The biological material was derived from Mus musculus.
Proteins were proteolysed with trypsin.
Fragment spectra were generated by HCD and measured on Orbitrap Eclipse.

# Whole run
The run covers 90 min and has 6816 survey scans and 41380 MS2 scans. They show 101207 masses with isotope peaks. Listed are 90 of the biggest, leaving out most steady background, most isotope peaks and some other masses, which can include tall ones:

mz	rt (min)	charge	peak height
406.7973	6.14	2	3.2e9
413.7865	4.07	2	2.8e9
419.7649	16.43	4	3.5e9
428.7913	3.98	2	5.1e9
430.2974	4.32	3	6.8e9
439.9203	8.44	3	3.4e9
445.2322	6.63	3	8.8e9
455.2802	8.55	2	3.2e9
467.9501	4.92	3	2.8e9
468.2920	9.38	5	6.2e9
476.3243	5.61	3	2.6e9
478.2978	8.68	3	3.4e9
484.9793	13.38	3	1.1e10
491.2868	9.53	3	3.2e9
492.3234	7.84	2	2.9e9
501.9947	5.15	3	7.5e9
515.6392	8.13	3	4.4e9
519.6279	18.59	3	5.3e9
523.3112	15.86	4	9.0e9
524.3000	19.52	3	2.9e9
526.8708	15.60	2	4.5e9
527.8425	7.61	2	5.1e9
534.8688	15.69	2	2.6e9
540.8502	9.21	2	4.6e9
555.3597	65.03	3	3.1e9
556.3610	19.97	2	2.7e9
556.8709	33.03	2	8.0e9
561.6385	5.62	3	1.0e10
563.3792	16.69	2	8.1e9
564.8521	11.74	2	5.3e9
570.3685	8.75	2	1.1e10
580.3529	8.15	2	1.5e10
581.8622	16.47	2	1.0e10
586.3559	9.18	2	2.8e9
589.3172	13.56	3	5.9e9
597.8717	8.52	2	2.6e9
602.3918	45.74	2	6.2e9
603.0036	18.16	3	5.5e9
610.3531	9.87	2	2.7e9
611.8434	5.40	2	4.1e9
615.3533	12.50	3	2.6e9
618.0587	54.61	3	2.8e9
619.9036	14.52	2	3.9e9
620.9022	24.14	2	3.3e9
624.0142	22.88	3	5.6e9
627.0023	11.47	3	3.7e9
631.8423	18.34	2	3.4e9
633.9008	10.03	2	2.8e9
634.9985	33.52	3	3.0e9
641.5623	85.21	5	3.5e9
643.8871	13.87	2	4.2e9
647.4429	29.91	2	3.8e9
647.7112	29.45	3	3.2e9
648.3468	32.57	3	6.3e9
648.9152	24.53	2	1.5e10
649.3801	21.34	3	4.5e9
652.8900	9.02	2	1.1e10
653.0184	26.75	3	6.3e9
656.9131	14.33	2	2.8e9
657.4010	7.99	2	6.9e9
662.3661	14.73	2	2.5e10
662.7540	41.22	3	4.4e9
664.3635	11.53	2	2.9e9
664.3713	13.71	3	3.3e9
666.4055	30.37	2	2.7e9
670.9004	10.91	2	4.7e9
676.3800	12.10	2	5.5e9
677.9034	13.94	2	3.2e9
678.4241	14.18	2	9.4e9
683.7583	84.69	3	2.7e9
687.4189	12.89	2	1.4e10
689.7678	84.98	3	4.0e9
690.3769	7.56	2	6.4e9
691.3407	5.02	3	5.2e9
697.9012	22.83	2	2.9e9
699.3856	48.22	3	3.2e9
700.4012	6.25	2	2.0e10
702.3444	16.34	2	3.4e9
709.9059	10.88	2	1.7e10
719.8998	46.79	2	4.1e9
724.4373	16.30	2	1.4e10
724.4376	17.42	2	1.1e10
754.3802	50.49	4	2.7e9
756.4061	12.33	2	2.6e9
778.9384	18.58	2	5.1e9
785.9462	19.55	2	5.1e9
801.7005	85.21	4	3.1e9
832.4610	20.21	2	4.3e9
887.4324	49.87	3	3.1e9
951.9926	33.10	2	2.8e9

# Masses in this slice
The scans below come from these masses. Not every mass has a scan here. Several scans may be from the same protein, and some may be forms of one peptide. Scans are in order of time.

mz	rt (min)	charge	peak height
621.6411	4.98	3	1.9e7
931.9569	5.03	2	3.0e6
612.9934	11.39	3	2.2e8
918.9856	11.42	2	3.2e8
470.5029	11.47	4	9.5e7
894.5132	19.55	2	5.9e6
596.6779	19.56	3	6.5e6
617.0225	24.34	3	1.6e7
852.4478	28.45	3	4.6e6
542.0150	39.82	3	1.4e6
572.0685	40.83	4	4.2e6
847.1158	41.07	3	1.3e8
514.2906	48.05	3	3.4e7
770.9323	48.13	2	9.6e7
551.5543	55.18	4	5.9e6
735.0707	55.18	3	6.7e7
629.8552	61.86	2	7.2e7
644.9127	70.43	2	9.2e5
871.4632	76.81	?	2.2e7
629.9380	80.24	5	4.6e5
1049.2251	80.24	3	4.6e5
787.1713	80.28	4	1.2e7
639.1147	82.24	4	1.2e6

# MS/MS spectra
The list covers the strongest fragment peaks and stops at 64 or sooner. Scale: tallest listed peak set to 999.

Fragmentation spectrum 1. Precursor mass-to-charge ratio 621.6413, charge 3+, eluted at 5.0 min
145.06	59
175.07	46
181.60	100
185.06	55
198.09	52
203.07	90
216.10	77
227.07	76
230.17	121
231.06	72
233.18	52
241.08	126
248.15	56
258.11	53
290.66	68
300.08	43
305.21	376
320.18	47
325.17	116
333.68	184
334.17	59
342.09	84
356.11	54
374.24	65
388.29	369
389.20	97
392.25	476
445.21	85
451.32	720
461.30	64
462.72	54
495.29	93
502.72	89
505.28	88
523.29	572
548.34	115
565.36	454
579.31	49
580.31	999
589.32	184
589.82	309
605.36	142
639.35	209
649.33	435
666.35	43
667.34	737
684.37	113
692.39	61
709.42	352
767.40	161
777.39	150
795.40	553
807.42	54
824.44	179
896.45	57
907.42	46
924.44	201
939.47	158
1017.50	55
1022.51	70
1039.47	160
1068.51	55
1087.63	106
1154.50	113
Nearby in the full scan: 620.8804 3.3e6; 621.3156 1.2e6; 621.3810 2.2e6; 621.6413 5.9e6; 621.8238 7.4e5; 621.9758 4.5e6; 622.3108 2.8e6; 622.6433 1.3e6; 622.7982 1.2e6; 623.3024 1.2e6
Peak labels: 451.32 y1, 565.36 y2, 709.42 y4, 824.44 y5, 939.47 y6, 1068.51 y7, 392.25 b1, 523.29 b2, 580.31 b3, 667.34 b4, 795.40 b5, 924.44 b6, 1039.47 b7, 1154.50 b8, 548.34 y2-NH3, 605.36 y3-NH3, 692.39 y4-NH3, 807.42 y5-NH3, 505.28 b2-H2O, 649.33 b4-H2O, 777.39 b5-H2O, 907.42 b6-NH3, 495.29 a2, 639.35 a4, 767.40 a5, 896.45 a6, 145.06 GS internal, 175.07 DS-CO internal, 185.06 DS-H2O internal, 198.09 SQ-H2O internal, 203.07 DS internal, 216.10 SQ internal, 231.06 DD internal, 258.11 QE internal, 305.21 cleaved tag
Sequences that fit:
#1 [TMTpro]-SMGSQEDDSGNK[TMTpro] - very high

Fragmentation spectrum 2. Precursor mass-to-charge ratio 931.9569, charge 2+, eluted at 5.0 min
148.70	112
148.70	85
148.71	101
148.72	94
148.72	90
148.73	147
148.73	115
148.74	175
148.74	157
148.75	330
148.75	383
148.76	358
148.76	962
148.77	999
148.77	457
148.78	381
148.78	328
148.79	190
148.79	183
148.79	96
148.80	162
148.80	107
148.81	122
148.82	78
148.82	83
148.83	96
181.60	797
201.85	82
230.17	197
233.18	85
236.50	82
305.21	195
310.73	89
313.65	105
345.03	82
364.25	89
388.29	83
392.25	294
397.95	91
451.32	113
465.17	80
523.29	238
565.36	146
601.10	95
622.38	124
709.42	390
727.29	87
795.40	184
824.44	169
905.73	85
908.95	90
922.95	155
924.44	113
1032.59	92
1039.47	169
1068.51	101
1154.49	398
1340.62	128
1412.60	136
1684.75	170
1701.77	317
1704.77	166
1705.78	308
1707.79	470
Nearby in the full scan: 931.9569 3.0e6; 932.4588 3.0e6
The same neutral mass as scan 1, at another charge and at about the same time. The peaks in common include that scan's b6, b7, b8, y1, y2, y4, y5 and y7.
Peak labels: 451.32 y1, 565.36 y2, 622.38 y3, 709.42 y4, 824.44 y5, 1068.51 y7, 1340.62 y10, 392.25 b1, 523.29 b2, 795.40 b5, 924.44 b6, 1039.47 b7, 1154.49 b8, 1412.60 b11, 364.25 a1, 922.95 precursor-H2O++, 305.21 cleaved tag
Sequences that fit:
#1 [TMTpro]-SMGSQEDDSGNK[TMTpro] - very high

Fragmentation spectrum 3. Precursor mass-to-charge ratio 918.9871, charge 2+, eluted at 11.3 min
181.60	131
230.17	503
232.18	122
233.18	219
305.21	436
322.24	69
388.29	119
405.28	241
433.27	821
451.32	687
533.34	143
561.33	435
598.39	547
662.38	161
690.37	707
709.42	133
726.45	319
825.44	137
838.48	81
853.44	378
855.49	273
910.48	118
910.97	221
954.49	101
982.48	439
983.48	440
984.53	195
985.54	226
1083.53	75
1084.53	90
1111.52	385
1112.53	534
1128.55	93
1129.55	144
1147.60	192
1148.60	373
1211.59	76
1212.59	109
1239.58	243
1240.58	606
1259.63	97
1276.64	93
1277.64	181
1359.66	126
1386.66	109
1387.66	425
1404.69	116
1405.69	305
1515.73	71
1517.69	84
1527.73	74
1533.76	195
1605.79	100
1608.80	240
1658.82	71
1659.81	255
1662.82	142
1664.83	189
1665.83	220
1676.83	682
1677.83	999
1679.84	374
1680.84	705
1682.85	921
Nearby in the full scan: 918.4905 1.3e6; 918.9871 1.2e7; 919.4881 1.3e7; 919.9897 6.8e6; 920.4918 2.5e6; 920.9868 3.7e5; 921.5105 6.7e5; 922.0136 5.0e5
Peak labels: 451.32 y1, 598.39 y2, 726.45 y3, 855.49 y4, 984.53 y5, 1147.60 y6, 1276.64 y7, 1404.69 y8, 433.27 b1, 561.33 b2, 690.37 b3, 853.44 b4, 982.48 b5, 1111.52 b6, 1239.58 b7, 1386.66 b8, 709.42 y3-NH3, 405.28 a1, 533.34 a2, 662.38 a3, 825.44 a4, 954.49 a5, 1083.53 a6, 1211.59 a7, 305.21 cleaved tag, 983.48 b5 isotope, 985.54 y5 isotope, 1084.53 a6 isotope, 1212.59 a7 isotope
Sequences that fit:
#1 [TMTpro]-QQEYEEQFK[TMTpro] - very high

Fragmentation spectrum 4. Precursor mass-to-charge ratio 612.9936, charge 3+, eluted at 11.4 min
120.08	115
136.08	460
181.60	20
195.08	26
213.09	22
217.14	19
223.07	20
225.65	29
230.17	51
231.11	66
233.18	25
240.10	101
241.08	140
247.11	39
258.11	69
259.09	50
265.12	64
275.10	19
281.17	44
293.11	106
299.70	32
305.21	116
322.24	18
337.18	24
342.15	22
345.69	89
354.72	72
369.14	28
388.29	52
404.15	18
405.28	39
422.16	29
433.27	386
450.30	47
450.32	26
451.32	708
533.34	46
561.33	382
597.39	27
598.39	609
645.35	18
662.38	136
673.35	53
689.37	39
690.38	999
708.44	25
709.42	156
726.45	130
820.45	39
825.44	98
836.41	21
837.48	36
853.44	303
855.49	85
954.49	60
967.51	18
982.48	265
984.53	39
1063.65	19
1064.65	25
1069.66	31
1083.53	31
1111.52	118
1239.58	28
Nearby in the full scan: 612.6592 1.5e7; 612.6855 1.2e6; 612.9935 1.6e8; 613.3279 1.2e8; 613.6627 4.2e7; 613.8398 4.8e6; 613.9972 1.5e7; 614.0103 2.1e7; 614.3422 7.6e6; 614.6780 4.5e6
Same neutral mass as scan 3, at another charge and at about the same time. Recurring here: that scan's b5, b6, b7, y1, y2, y3, y4 and y5.
Peak labels: 451.32 y1, 598.39 y2, 299.70 y2++, 726.45 y3, 855.49 y4, 984.53 y5, 433.27 b1, 561.33 b2, 690.38 b3, 853.44 b4, 982.48 b5, 1111.52 b6, 1239.58 b7, 708.44 y3-H2O, 709.42 y3-NH3, 837.48 y4-H2O, 967.51 y5-NH3, 673.35 b3-NH3, 836.41 b4-NH3, 405.28 a1, 533.34 a2, 662.38 a3, 825.44 a4, 954.49 a5, 1083.53 a6, 240.10 QE-H2O internal, 241.08 EE-H2O internal, 258.11 QE internal, 259.09 EE internal, 265.12 EY-CO internal, 275.10 EY-H2O internal, 293.11 EY internal, 404.15 EYE-H2O internal, 422.16 EYE internal, 120.08 F immonium, 136.08 Y immonium, 305.21 cleaved tag
Sequences that fit:
#1 [TMTpro]-QQEYEEQFK[TMTpro] - very high

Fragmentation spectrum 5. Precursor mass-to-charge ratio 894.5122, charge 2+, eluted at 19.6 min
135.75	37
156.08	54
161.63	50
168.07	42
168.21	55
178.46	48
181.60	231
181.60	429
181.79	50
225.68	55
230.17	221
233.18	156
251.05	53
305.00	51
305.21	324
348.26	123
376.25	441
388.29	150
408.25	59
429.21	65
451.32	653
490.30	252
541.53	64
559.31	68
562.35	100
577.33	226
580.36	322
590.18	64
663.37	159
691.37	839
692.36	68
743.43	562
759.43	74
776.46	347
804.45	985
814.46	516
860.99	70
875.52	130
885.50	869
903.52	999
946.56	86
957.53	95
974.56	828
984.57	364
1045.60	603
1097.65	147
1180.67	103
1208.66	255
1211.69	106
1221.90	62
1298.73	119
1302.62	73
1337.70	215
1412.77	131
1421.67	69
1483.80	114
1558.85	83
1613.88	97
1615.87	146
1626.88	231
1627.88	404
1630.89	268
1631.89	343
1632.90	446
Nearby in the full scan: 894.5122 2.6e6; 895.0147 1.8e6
Peak labels: 451.32 y1, 580.36 y2, 743.43 y3, 814.46 y4, 885.50 y5, 984.57 y6, 1097.65 y7, 1211.69 y8, 1298.73 y9, 1412.77 y10, 376.25 b1, 490.30 b2, 577.33 b3, 691.37 b4, 804.45 b5, 903.52 b6, 974.56 b7, 1045.60 b8, 1208.66 b9, 1337.70 b10, 562.35 y2-H2O, 559.31 b3-H2O, 957.53 b7-NH3, 348.26 a1, 663.37 a4, 776.46 a5, 875.52 a6, 1180.67 a9, 429.21 NSNL internal, 305.21 cleaved tag
Sequences that fit:
#1 [TMTpro]-ANSNLVAAYEK[TMTpro] - very high

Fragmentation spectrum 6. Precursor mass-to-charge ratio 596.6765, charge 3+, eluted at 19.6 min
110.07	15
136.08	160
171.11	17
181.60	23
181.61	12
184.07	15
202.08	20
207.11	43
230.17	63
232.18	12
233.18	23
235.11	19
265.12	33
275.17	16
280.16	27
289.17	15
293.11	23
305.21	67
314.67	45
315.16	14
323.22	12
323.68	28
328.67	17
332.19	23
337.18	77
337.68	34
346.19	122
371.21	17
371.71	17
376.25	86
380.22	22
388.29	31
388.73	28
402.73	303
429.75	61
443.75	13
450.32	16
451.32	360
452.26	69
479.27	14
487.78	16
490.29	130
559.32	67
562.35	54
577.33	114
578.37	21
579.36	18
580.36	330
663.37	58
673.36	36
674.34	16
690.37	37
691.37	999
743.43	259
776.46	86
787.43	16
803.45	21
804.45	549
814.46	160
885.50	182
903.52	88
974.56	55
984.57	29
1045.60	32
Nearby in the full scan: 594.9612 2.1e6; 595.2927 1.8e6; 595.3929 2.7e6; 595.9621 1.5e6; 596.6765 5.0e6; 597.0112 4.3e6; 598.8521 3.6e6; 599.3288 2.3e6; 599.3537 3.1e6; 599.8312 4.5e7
Same neutral mass as scan 5, in a different charge state and at about the same time. The peaks in common include scan 5's b7, b8, y1, y2, y3, y4, y5 and y6.
Peak labels: 451.32 y1, 580.36 y2, 743.43 y3, 814.46 y4, 885.50 y5, 984.57 y6, 376.25 b1, 490.29 b2, 577.33 b3, 691.37 b4, 804.45 b5, 903.52 b6, 974.56 b7, 1045.60 b8, 562.35 y2-H2O, 559.32 b3-H2O, 673.36 b4-H2O, 674.34 b4-NH3, 787.43 b5-NH3, 663.37 a4, 776.46 a5, 171.11 VA internal, 184.07 NS-H2O internal, 202.08 NS internal, 207.11 AY-CO internal, 235.11 AY internal, 265.12 YE-CO internal, 293.11 YE internal, 315.16 SNL internal, 136.08 Y immonium, 305.21 cleaved tag
Sequences that fit:
#1 [TMTpro]-ANSNLVAAYEK[TMTpro] - very high

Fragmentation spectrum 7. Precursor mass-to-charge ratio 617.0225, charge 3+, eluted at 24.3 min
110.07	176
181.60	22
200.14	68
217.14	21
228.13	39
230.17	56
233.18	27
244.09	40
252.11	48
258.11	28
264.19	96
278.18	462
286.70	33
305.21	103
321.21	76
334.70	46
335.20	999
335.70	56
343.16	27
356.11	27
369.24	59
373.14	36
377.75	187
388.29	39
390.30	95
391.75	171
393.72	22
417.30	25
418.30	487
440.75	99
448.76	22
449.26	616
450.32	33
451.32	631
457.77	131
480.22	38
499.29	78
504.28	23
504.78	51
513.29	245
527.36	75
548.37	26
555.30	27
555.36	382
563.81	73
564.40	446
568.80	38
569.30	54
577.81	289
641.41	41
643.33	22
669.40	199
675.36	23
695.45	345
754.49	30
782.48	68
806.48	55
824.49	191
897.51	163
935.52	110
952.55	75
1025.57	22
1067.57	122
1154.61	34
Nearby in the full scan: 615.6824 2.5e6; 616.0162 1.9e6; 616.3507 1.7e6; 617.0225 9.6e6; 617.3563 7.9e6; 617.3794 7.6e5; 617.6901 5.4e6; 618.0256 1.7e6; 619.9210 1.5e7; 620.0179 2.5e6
Peak labels: 451.32 y1, 564.40 y2, 695.45 y3, 824.49 y4, 952.55 y5, 1067.57 y6, 418.30 b1, 555.36 b2, 278.18 b2++, 669.40 b3, 335.20 b3++, 782.48 b4, 391.75 b4++, 897.51 b5, 449.26 b5++, 1025.57 b6, 513.29 b6++, 1154.61 b7, 577.81 b7++, 643.33 b8++, 806.48 y4-H2O, 935.52 y5-NH3, 440.75 b5-NH3++, 504.28 b6-H2O++, 504.78 b6-NH3++, 568.80 b7-H2O++, 569.30 b7-NH3++, 390.30 a1, 527.36 a2, 641.41 a3, 754.49 a4, 200.14 NI-CO internal, 228.13 NI internal, 244.09 DQ internal, 252.11 HN internal, 258.11 QE internal, 343.16 NID internal, 373.14 DQE internal, 480.22 HNID internal, 110.07 H immonium, 305.21 cleaved tag
Sequences that fit:
#1 [TMTpro]-LHNIDQEMLK[TMTpro] - very high

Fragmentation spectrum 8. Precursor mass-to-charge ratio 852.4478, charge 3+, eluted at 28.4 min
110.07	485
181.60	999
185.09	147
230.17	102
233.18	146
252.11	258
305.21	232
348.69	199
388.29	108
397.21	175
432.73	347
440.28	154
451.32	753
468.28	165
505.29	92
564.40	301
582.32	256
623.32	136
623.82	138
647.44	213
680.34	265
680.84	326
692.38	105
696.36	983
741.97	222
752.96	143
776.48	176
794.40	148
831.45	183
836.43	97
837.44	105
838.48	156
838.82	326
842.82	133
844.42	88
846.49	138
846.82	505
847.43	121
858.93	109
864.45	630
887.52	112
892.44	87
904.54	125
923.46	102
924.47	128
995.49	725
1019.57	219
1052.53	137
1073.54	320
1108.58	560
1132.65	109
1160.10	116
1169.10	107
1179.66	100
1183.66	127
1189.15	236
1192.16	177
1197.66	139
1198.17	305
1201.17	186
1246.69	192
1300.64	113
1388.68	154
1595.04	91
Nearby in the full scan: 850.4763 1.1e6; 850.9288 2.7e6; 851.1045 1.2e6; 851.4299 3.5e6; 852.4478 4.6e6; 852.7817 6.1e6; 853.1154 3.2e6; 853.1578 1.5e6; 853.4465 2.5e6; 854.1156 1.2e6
Peak labels: 451.32 y1, 564.40 y2, 468.28 b1, 582.32 b2, 696.36 b3, 864.45 b5, 995.49 b6, 1108.58 b7, 623.32 b8++, 680.34 b9++, 794.40 b11++, 647.44 y3-CH4SO, 776.48 y4-CH4SO, 904.54 y5-CH4SO, 1019.57 y6-CH4SO, 1132.65 y7-CH4SO, 1246.69 y8-CH4SO, 837.44 y11-H2O++, 847.43 b5-NH3, 440.28 a1, 110.07 H immonium, 305.21 cleaved tag, 623.82 b8++ isotope, 680.84 b9++ isotope
Sequences that fit:
#1 [TMTpro]-YNNPAMLHNIDQEM[Oxidation]LK[TMTpro] - very high

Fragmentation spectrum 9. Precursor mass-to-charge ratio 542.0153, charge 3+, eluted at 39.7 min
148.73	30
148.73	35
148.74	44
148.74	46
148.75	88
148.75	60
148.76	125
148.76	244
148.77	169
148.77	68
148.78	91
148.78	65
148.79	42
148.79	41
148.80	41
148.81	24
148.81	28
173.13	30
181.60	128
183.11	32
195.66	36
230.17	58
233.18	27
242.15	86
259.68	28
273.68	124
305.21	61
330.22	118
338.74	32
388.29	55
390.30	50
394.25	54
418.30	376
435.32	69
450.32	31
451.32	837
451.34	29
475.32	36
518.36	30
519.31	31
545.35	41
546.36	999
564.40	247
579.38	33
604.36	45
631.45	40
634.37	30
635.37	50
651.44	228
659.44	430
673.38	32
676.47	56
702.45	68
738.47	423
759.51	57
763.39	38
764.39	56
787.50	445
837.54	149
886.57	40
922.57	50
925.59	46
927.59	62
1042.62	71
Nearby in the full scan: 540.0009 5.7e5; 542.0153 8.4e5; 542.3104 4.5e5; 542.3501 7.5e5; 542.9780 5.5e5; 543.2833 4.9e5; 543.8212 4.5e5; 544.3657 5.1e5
Peak labels: 451.32 y1, 564.40 y2, 651.44 y3, 738.47 y4, 837.54 y5, 418.30 b1, 546.36 b2, 659.44 b3, 787.50 b4, 886.57 b5, 1042.62 b7-H2O, 390.30 a1, 518.36 a2, 631.45 a3, 759.51 a4, 242.15 QL internal, 305.21 cleaved tag
Sequences that fit:
#1 [TMTpro]-IQLQVSSIK[TMTpro] - very high

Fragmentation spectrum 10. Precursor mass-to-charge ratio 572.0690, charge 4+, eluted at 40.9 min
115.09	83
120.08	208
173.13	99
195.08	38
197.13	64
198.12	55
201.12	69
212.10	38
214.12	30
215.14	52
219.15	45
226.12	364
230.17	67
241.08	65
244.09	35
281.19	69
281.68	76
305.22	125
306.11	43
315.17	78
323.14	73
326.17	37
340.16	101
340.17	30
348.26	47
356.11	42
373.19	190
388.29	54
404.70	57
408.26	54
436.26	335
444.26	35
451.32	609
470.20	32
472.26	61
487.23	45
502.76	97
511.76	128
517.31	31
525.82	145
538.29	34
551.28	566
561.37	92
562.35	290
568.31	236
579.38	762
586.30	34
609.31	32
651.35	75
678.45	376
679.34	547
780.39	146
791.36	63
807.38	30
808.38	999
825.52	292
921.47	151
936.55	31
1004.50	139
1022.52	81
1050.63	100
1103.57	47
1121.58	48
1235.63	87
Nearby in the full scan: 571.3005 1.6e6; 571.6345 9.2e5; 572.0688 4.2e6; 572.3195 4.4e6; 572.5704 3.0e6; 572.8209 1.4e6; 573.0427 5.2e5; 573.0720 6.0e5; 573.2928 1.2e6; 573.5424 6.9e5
Peak labels: 451.32 y1, 579.38 y2, 678.45 y3, 825.52 y4, 1050.63 y6, 525.82 y6++, 436.26 b1, 551.28 b2, 679.34 b3, 808.38 b4, 921.47 b5, 1022.52 b6, 1121.58 b7, 1235.63 b8, 561.37 y2-H2O, 562.35 y2-NH3, 281.68 y2-NH3++, 936.55 y5-NH3, 517.31 y6-NH3++, 791.36 b4-NH3, 1004.50 b6-H2O, 1103.57 b7-H2O, 408.26 a1, 651.35 a3, 780.39 a4, 173.13 TV-CO internal, 197.13 IT-H2O internal, 198.12 PQ-CO internal, 201.12 TV internal, 212.10 NP internal, 214.12 VN internal, 215.14 IT internal, 226.12 PQ internal, 244.09 DQ internal, 315.17 TVN internal, 340.16 NPQ internal, 373.19 PQF internal, 472.26 PQFV internal, 487.23 NPQF internal, 120.08 F immonium, 305.22 cleaved tag
Sequences that fit:
#1 [TMTpro]-MDQEITVNPQFVQK[TMTpro] - very high

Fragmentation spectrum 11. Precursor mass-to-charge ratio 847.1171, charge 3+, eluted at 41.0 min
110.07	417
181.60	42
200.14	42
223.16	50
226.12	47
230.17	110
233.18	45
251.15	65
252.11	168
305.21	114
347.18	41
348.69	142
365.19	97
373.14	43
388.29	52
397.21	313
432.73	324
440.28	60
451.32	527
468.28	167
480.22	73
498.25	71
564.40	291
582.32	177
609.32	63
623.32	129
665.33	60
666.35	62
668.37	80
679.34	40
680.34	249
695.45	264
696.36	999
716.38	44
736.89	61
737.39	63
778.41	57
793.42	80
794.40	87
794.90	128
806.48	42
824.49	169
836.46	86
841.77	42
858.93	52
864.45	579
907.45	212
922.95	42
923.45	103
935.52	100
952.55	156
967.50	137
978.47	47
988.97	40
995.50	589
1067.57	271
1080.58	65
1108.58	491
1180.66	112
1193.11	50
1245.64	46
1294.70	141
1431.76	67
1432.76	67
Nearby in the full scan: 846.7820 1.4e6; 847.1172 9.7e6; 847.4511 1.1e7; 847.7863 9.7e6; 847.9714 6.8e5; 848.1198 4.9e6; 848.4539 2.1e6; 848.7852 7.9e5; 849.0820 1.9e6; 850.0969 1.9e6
Compared with scan 8, the neutral mass is about 15.99 Da lighter. Recurring here: scan 8's b5, b6, b7, b8++, b9++, b11++, y1 and y2.
Peak labels: 451.32 y1, 564.40 y2, 695.45 y3, 824.49 y4, 952.55 y5, 1067.57 y6, 1180.66 y7, 1294.70 y8, 1431.76 y9, 716.38 y9++, 468.28 b1, 582.32 b2, 696.36 b3, 793.42 b4, 864.45 b5, 995.50 b6, 1108.58 b7, 1245.64 b8, 623.32 b8++, 680.34 b9++, 736.89 b10++, 794.40 b11++, 922.95 b13++, 806.48 y4-H2O, 935.52 y5-NH3, 679.34 b3-NH3, 978.47 b6-NH3, 440.28 a1, 668.37 a3, 836.46 a5, 967.50 a6, 1080.58 a7, 223.16 LH-CO internal, 251.15 LH internal, 252.11 HN internal, 365.19 LHN internal, 373.14 DQE internal, 480.22 HNID internal, 110.07 H immonium, 305.21 cleaved tag, 737.39 b10++ isotope, 794.90 b11++ isotope, 1432.76 y9 isotope
Sequences that fit:
#1 [TMTpro]-YNNPAMLHNIDQEMLK[TMTpro] - very high

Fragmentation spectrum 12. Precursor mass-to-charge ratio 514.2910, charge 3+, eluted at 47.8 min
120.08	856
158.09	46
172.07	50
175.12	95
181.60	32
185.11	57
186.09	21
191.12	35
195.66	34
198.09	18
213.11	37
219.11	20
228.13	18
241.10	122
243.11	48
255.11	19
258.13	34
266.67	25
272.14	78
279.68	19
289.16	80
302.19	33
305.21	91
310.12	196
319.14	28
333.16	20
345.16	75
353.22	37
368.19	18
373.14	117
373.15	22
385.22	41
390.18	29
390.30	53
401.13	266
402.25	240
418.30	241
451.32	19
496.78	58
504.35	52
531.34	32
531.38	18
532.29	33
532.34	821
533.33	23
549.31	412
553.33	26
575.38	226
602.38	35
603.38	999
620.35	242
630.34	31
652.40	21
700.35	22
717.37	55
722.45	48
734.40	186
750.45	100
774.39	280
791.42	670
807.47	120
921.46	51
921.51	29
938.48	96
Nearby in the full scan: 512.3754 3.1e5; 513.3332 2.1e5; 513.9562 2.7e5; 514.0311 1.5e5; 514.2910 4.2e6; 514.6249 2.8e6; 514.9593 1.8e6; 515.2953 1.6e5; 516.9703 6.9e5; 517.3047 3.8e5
Peak labels: 175.12 y1, 289.16 y2, 402.25 y3, 549.31 y4, 620.35 y5, 734.40 y6, 791.42 y7, 938.48 y8, 418.30 b1, 532.34 b2, 603.38 b3, 750.45 b4, 807.47 b5, 921.51 b6, 158.09 y1-NH3, 272.14 y2-NH3, 385.22 y3-NH3, 532.29 y4-NH3, 717.37 y6-NH3, 774.39 y7-NH3, 921.46 y8-NH3, 390.30 a1, 504.35 a2, 575.38 a3, 722.45 a4, 172.07 GN internal, 186.09 NA internal, 191.12 AF-CO internal, 219.11 AF internal, 228.13 LN internal, 243.11 GNA internal, 319.14 FGN internal, 333.16 NAF internal, 390.18 NAFG internal, 120.08 F immonium, 305.21 cleaved tag
Sequences that fit:
#1 [TMTpro]-LNAFGNAFLNR - very high

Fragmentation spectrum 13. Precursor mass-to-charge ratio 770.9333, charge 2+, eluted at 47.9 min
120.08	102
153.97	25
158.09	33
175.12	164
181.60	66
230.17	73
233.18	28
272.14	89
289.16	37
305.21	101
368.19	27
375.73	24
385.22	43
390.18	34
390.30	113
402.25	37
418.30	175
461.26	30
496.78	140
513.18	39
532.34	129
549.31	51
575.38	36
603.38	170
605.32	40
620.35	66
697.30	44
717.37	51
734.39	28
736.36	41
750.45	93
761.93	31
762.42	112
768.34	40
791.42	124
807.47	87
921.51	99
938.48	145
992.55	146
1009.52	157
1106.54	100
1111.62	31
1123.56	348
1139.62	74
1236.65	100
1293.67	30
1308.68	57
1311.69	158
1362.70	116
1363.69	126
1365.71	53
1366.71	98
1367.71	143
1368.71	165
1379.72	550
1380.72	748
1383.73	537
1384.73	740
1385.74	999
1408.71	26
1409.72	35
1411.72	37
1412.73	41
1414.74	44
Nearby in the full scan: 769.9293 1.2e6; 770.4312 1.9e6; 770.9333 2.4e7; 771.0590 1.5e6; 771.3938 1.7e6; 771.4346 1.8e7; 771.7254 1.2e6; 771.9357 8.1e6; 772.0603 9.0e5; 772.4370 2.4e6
The same neutral mass as scan 12, in a different charge state and at about the same time. The peaks in common include scan 12's y1, y2, y3, y4, y5, y6, y7 and y8.
Peak labels: 175.12 y1, 289.16 y2, 402.25 y3, 549.31 y4, 620.35 y5, 734.39 y6, 791.42 y7, 938.48 y8, 1009.52 y9, 1123.56 y10, 418.30 b1, 532.34 b2, 603.38 b3, 750.45 b4, 807.47 b5, 921.51 b6, 992.55 b7, 1139.62 b8, 158.09 y1-NH3, 272.14 y2-NH3, 385.22 y3-NH3, 717.37 y6-NH3, 1106.54 y10-NH3, 390.30 a1, 575.38 a3, 1111.62 a8, 761.93 precursor-H2O++, 762.42 precursor-NH3++, 390.18 NAFG internal, 120.08 F immonium, 305.21 cleaved tag
Sequences that fit:
#1 [TMTpro]-LNAFGNAFLNR - very high

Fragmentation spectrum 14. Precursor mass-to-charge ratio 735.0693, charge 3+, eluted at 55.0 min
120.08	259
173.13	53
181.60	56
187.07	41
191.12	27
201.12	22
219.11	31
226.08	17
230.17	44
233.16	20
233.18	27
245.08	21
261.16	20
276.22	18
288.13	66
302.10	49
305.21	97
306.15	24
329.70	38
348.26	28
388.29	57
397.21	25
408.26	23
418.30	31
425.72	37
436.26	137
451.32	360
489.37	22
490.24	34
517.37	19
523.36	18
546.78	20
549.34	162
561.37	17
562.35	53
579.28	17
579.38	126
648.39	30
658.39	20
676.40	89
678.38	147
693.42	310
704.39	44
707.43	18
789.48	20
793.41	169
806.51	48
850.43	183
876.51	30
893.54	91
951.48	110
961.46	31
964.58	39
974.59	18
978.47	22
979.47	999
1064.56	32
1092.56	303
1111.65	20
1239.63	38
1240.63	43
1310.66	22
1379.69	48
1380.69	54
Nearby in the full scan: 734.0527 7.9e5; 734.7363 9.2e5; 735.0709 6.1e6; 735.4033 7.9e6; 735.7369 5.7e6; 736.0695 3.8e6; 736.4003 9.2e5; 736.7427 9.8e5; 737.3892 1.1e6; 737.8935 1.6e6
Peak labels: 451.32 y1, 579.38 y2, 693.42 y3, 806.51 y4, 893.54 y5, 964.58 y6, 1111.65 y7, 436.26 b1, 549.34 b2, 678.38 b3, 793.41 b4, 850.43 b5, 979.47 b6, 1092.56 b7, 1239.63 b8, 1310.66 b9, 561.37 y2-H2O, 562.35 y2-NH3, 676.40 y3-NH3, 789.48 y4-NH3, 876.51 y5-NH3, 961.46 b6-H2O, 1379.69 b10-H2O, 408.26 a1, 951.48 a6, 1064.56 a7, 173.13 SI-CO internal, 187.07 GE internal, 191.12 FA-CO internal, 201.12 SI internal, 219.11 FA internal, 233.16 IF-CO internal, 245.08 ED internal, 261.16 IF internal, 288.13 FAS-H2O internal, 302.10 EDG internal, 306.15 FAS internal, 120.08 F immonium, 305.21 cleaved tag, 1240.63 b8 isotope, 1380.69 b10-H2O isotope
Sequences that fit:
#1 [TMTpro]-MIEDGEIFASINQK[TMTpro] - very high

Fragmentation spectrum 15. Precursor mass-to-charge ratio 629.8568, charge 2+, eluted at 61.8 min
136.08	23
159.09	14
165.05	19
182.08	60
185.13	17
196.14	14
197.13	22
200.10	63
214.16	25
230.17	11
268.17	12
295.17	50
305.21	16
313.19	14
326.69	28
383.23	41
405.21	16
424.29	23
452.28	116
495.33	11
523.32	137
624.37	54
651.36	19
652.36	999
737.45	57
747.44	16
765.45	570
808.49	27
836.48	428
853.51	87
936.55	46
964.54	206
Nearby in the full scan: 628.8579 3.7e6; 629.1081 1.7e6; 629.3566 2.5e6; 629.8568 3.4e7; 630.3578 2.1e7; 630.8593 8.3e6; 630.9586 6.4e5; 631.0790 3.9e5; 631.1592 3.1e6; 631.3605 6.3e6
Peak labels: 182.08 y1, 295.17 y2, 452.28 b1, 523.32 b2, 652.36 b3, 765.45 b4, 836.48 b5, 964.54 b6, 405.21 y3-H2O, 747.44 b4-H2O, 424.29 a1, 495.33 a2, 624.37 a3, 737.45 a4, 808.49 a5, 936.55 a6, 185.13 LA internal, 200.10 AQ internal, 313.19 LAQ internal, 136.08 Y immonium, 305.21 cleaved tag
Sequences that fit:
#1 [TMTpro]-FAELAQIY - very high

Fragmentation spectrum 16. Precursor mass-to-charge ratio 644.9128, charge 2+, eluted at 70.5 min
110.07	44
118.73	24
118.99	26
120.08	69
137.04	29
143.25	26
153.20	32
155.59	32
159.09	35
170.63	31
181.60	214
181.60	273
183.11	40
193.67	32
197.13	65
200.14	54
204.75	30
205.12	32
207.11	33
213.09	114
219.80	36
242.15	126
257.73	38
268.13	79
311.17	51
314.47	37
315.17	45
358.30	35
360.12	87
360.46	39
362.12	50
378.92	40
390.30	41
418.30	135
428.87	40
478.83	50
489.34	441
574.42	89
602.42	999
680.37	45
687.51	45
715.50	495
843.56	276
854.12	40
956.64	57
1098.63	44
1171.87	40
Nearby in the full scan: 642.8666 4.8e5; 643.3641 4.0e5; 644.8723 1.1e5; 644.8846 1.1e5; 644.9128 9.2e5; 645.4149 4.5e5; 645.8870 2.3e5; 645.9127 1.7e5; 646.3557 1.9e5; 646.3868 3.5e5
Peak labels: 205.12 y2, 418.30 b1, 489.34 b2, 602.42 b3, 715.50 b4, 843.56 b5, 956.64 b6, 315.17 y3-H2O, 390.30 a1, 574.42 a3, 687.51 a4, 242.15 IQ internal
Sequences that fit:
#1 [TMTpro]-LALIQLQVS - very high

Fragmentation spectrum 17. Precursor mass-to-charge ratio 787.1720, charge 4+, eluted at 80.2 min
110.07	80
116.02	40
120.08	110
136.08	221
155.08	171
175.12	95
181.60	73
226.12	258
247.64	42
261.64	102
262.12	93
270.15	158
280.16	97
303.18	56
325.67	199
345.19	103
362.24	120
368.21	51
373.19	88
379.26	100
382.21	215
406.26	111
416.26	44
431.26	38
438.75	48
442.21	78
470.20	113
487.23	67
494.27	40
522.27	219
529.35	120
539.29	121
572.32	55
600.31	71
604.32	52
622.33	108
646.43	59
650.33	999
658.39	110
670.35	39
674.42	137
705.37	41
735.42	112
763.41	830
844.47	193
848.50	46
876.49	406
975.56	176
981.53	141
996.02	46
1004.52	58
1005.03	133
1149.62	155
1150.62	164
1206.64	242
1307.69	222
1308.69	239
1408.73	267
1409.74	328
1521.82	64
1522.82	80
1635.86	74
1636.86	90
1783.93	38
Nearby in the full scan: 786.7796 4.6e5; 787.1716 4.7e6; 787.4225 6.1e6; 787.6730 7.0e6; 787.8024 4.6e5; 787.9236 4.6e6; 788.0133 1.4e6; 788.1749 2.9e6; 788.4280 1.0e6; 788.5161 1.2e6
Peak labels: 175.12 y1, 303.18 y2, 416.26 y3, 529.35 y4, 658.39 y5, 844.47 y6, 981.53 y7, 1149.62 y9, 1206.64 y10, 1307.69 y11, 1408.73 y12, 1521.82 y13, 1635.86 y14, 1004.52 y18++, 362.24 b1, 522.27 b2, 650.33 b3, 763.41 b4, 876.49 b5, 975.56 b6, 996.02 y18-NH3++, 494.27 a2, 622.33 a3, 735.42 a4, 848.50 a5, 155.08 PG internal, 226.12 PGA internal, 262.12 FN internal, 373.19 PGAF internal, 487.23 PGAFN internal, 600.31 PGAFNL internal, 110.07 H immonium, 120.08 F immonium, 136.08 Y immonium, 1005.03 y18++ isotope, 1150.62 y9 isotope, 1308.69 y11 isotope, 1409.74 y12 isotope, 1522.82 y13 isotope, 1636.86 y14 isotope
Sequences that fit:
#1 [TMTpro]-GC[Carbamidomethyl]QLLVYPGAFNLTTGPAHWELLQR - very high

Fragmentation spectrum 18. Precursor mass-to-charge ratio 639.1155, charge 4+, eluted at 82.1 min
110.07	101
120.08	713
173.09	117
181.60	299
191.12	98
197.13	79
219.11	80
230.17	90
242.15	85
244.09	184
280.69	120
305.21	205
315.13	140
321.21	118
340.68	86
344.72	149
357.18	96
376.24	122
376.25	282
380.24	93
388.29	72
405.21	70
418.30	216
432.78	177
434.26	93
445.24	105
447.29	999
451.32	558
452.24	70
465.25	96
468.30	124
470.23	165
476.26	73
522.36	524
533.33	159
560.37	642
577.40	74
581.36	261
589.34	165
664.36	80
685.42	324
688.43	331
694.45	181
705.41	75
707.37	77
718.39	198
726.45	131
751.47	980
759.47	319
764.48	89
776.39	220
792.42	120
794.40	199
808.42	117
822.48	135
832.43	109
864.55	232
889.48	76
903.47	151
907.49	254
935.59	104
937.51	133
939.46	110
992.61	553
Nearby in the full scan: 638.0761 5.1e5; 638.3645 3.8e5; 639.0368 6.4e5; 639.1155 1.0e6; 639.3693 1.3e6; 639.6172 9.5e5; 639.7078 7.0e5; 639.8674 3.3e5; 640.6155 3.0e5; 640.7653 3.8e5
Peak labels: nothing assigned
Sequences that fit: unassigned

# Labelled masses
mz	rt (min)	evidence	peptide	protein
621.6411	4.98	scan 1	[TMTpro]-SMGSQEDDSGNK[TMTpro]	Cops3
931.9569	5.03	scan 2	[TMTpro]-SMGSQEDDSGNK[TMTpro]	Cops3
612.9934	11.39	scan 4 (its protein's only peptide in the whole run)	[TMTpro]-QQEYEEQFK[TMTpro]	Psme3ip1 (rests on one peptide)
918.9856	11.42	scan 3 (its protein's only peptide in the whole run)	[TMTpro]-QQEYEEQFK[TMTpro]	Psme3ip1 (rests on one peptide)
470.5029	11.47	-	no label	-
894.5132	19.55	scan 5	[TMTpro]-ANSNLVAAYEK[TMTpro]	Mcc
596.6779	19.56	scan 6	[TMTpro]-ANSNLVAAYEK[TMTpro]	Mcc
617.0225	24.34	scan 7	[TMTpro]-LHNIDQEMLK[TMTpro]	Cops3
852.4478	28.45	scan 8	[TMTpro]-YNNPAMLHNIDQEM[Oxidation]LK[TMTpro]	Cops3
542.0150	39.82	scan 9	[TMTpro]-IQLQVSSIK[TMTpro]	Nit2
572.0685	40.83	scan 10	[TMTpro]-MDQEITVNPQFVQK[TMTpro]	Cops3
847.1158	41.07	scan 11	[TMTpro]-YNNPAMLHNIDQEMLK[TMTpro]	Cops3
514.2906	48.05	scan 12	[TMTpro]-LNAFGNAFLNR	Ehd1 (or a close relative)
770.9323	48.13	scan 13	[TMTpro]-LNAFGNAFLNR	Ehd1 (or a close relative)
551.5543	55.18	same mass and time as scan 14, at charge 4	[TMTpro]-MIEDGEIFASINQK[TMTpro]	Cops3
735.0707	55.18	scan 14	[TMTpro]-MIEDGEIFASINQK[TMTpro]	Cops3
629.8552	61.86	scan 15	[TMTpro]-FAELAQIY	Nit2
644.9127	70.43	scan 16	[TMTpro]-LALIQLQVS	Nit2
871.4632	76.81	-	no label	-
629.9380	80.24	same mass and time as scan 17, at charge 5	[TMTpro]-GC[Carbamidomethyl]QLLVYPGAFNLTTGPAHWELLQR	Nit2
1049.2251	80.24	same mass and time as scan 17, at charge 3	[TMTpro]-GC[Carbamidomethyl]QLLVYPGAFNLTTGPAHWELLQR	Nit2
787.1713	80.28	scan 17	[TMTpro]-GC[Carbamidomethyl]QLLVYPGAFNLTTGPAHWELLQR	Nit2
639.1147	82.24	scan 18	no label	-

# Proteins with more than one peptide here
- Scans 1, 2, 7, 8, 10, 11 and 14: 5 peptides of COP9 signalosome complex subunit 3 (Cops3, O88543). These scans cover residues 341-354, 367-382 and 393-418 of its 423 residues.
- Scans 9, 15, 16 and 17: 4 peptides of Omega-amidase NIT2 (Nit2, Q9JHW2). These scans cover residues 6-17, 158-165 and 169-193 of its 276 residues.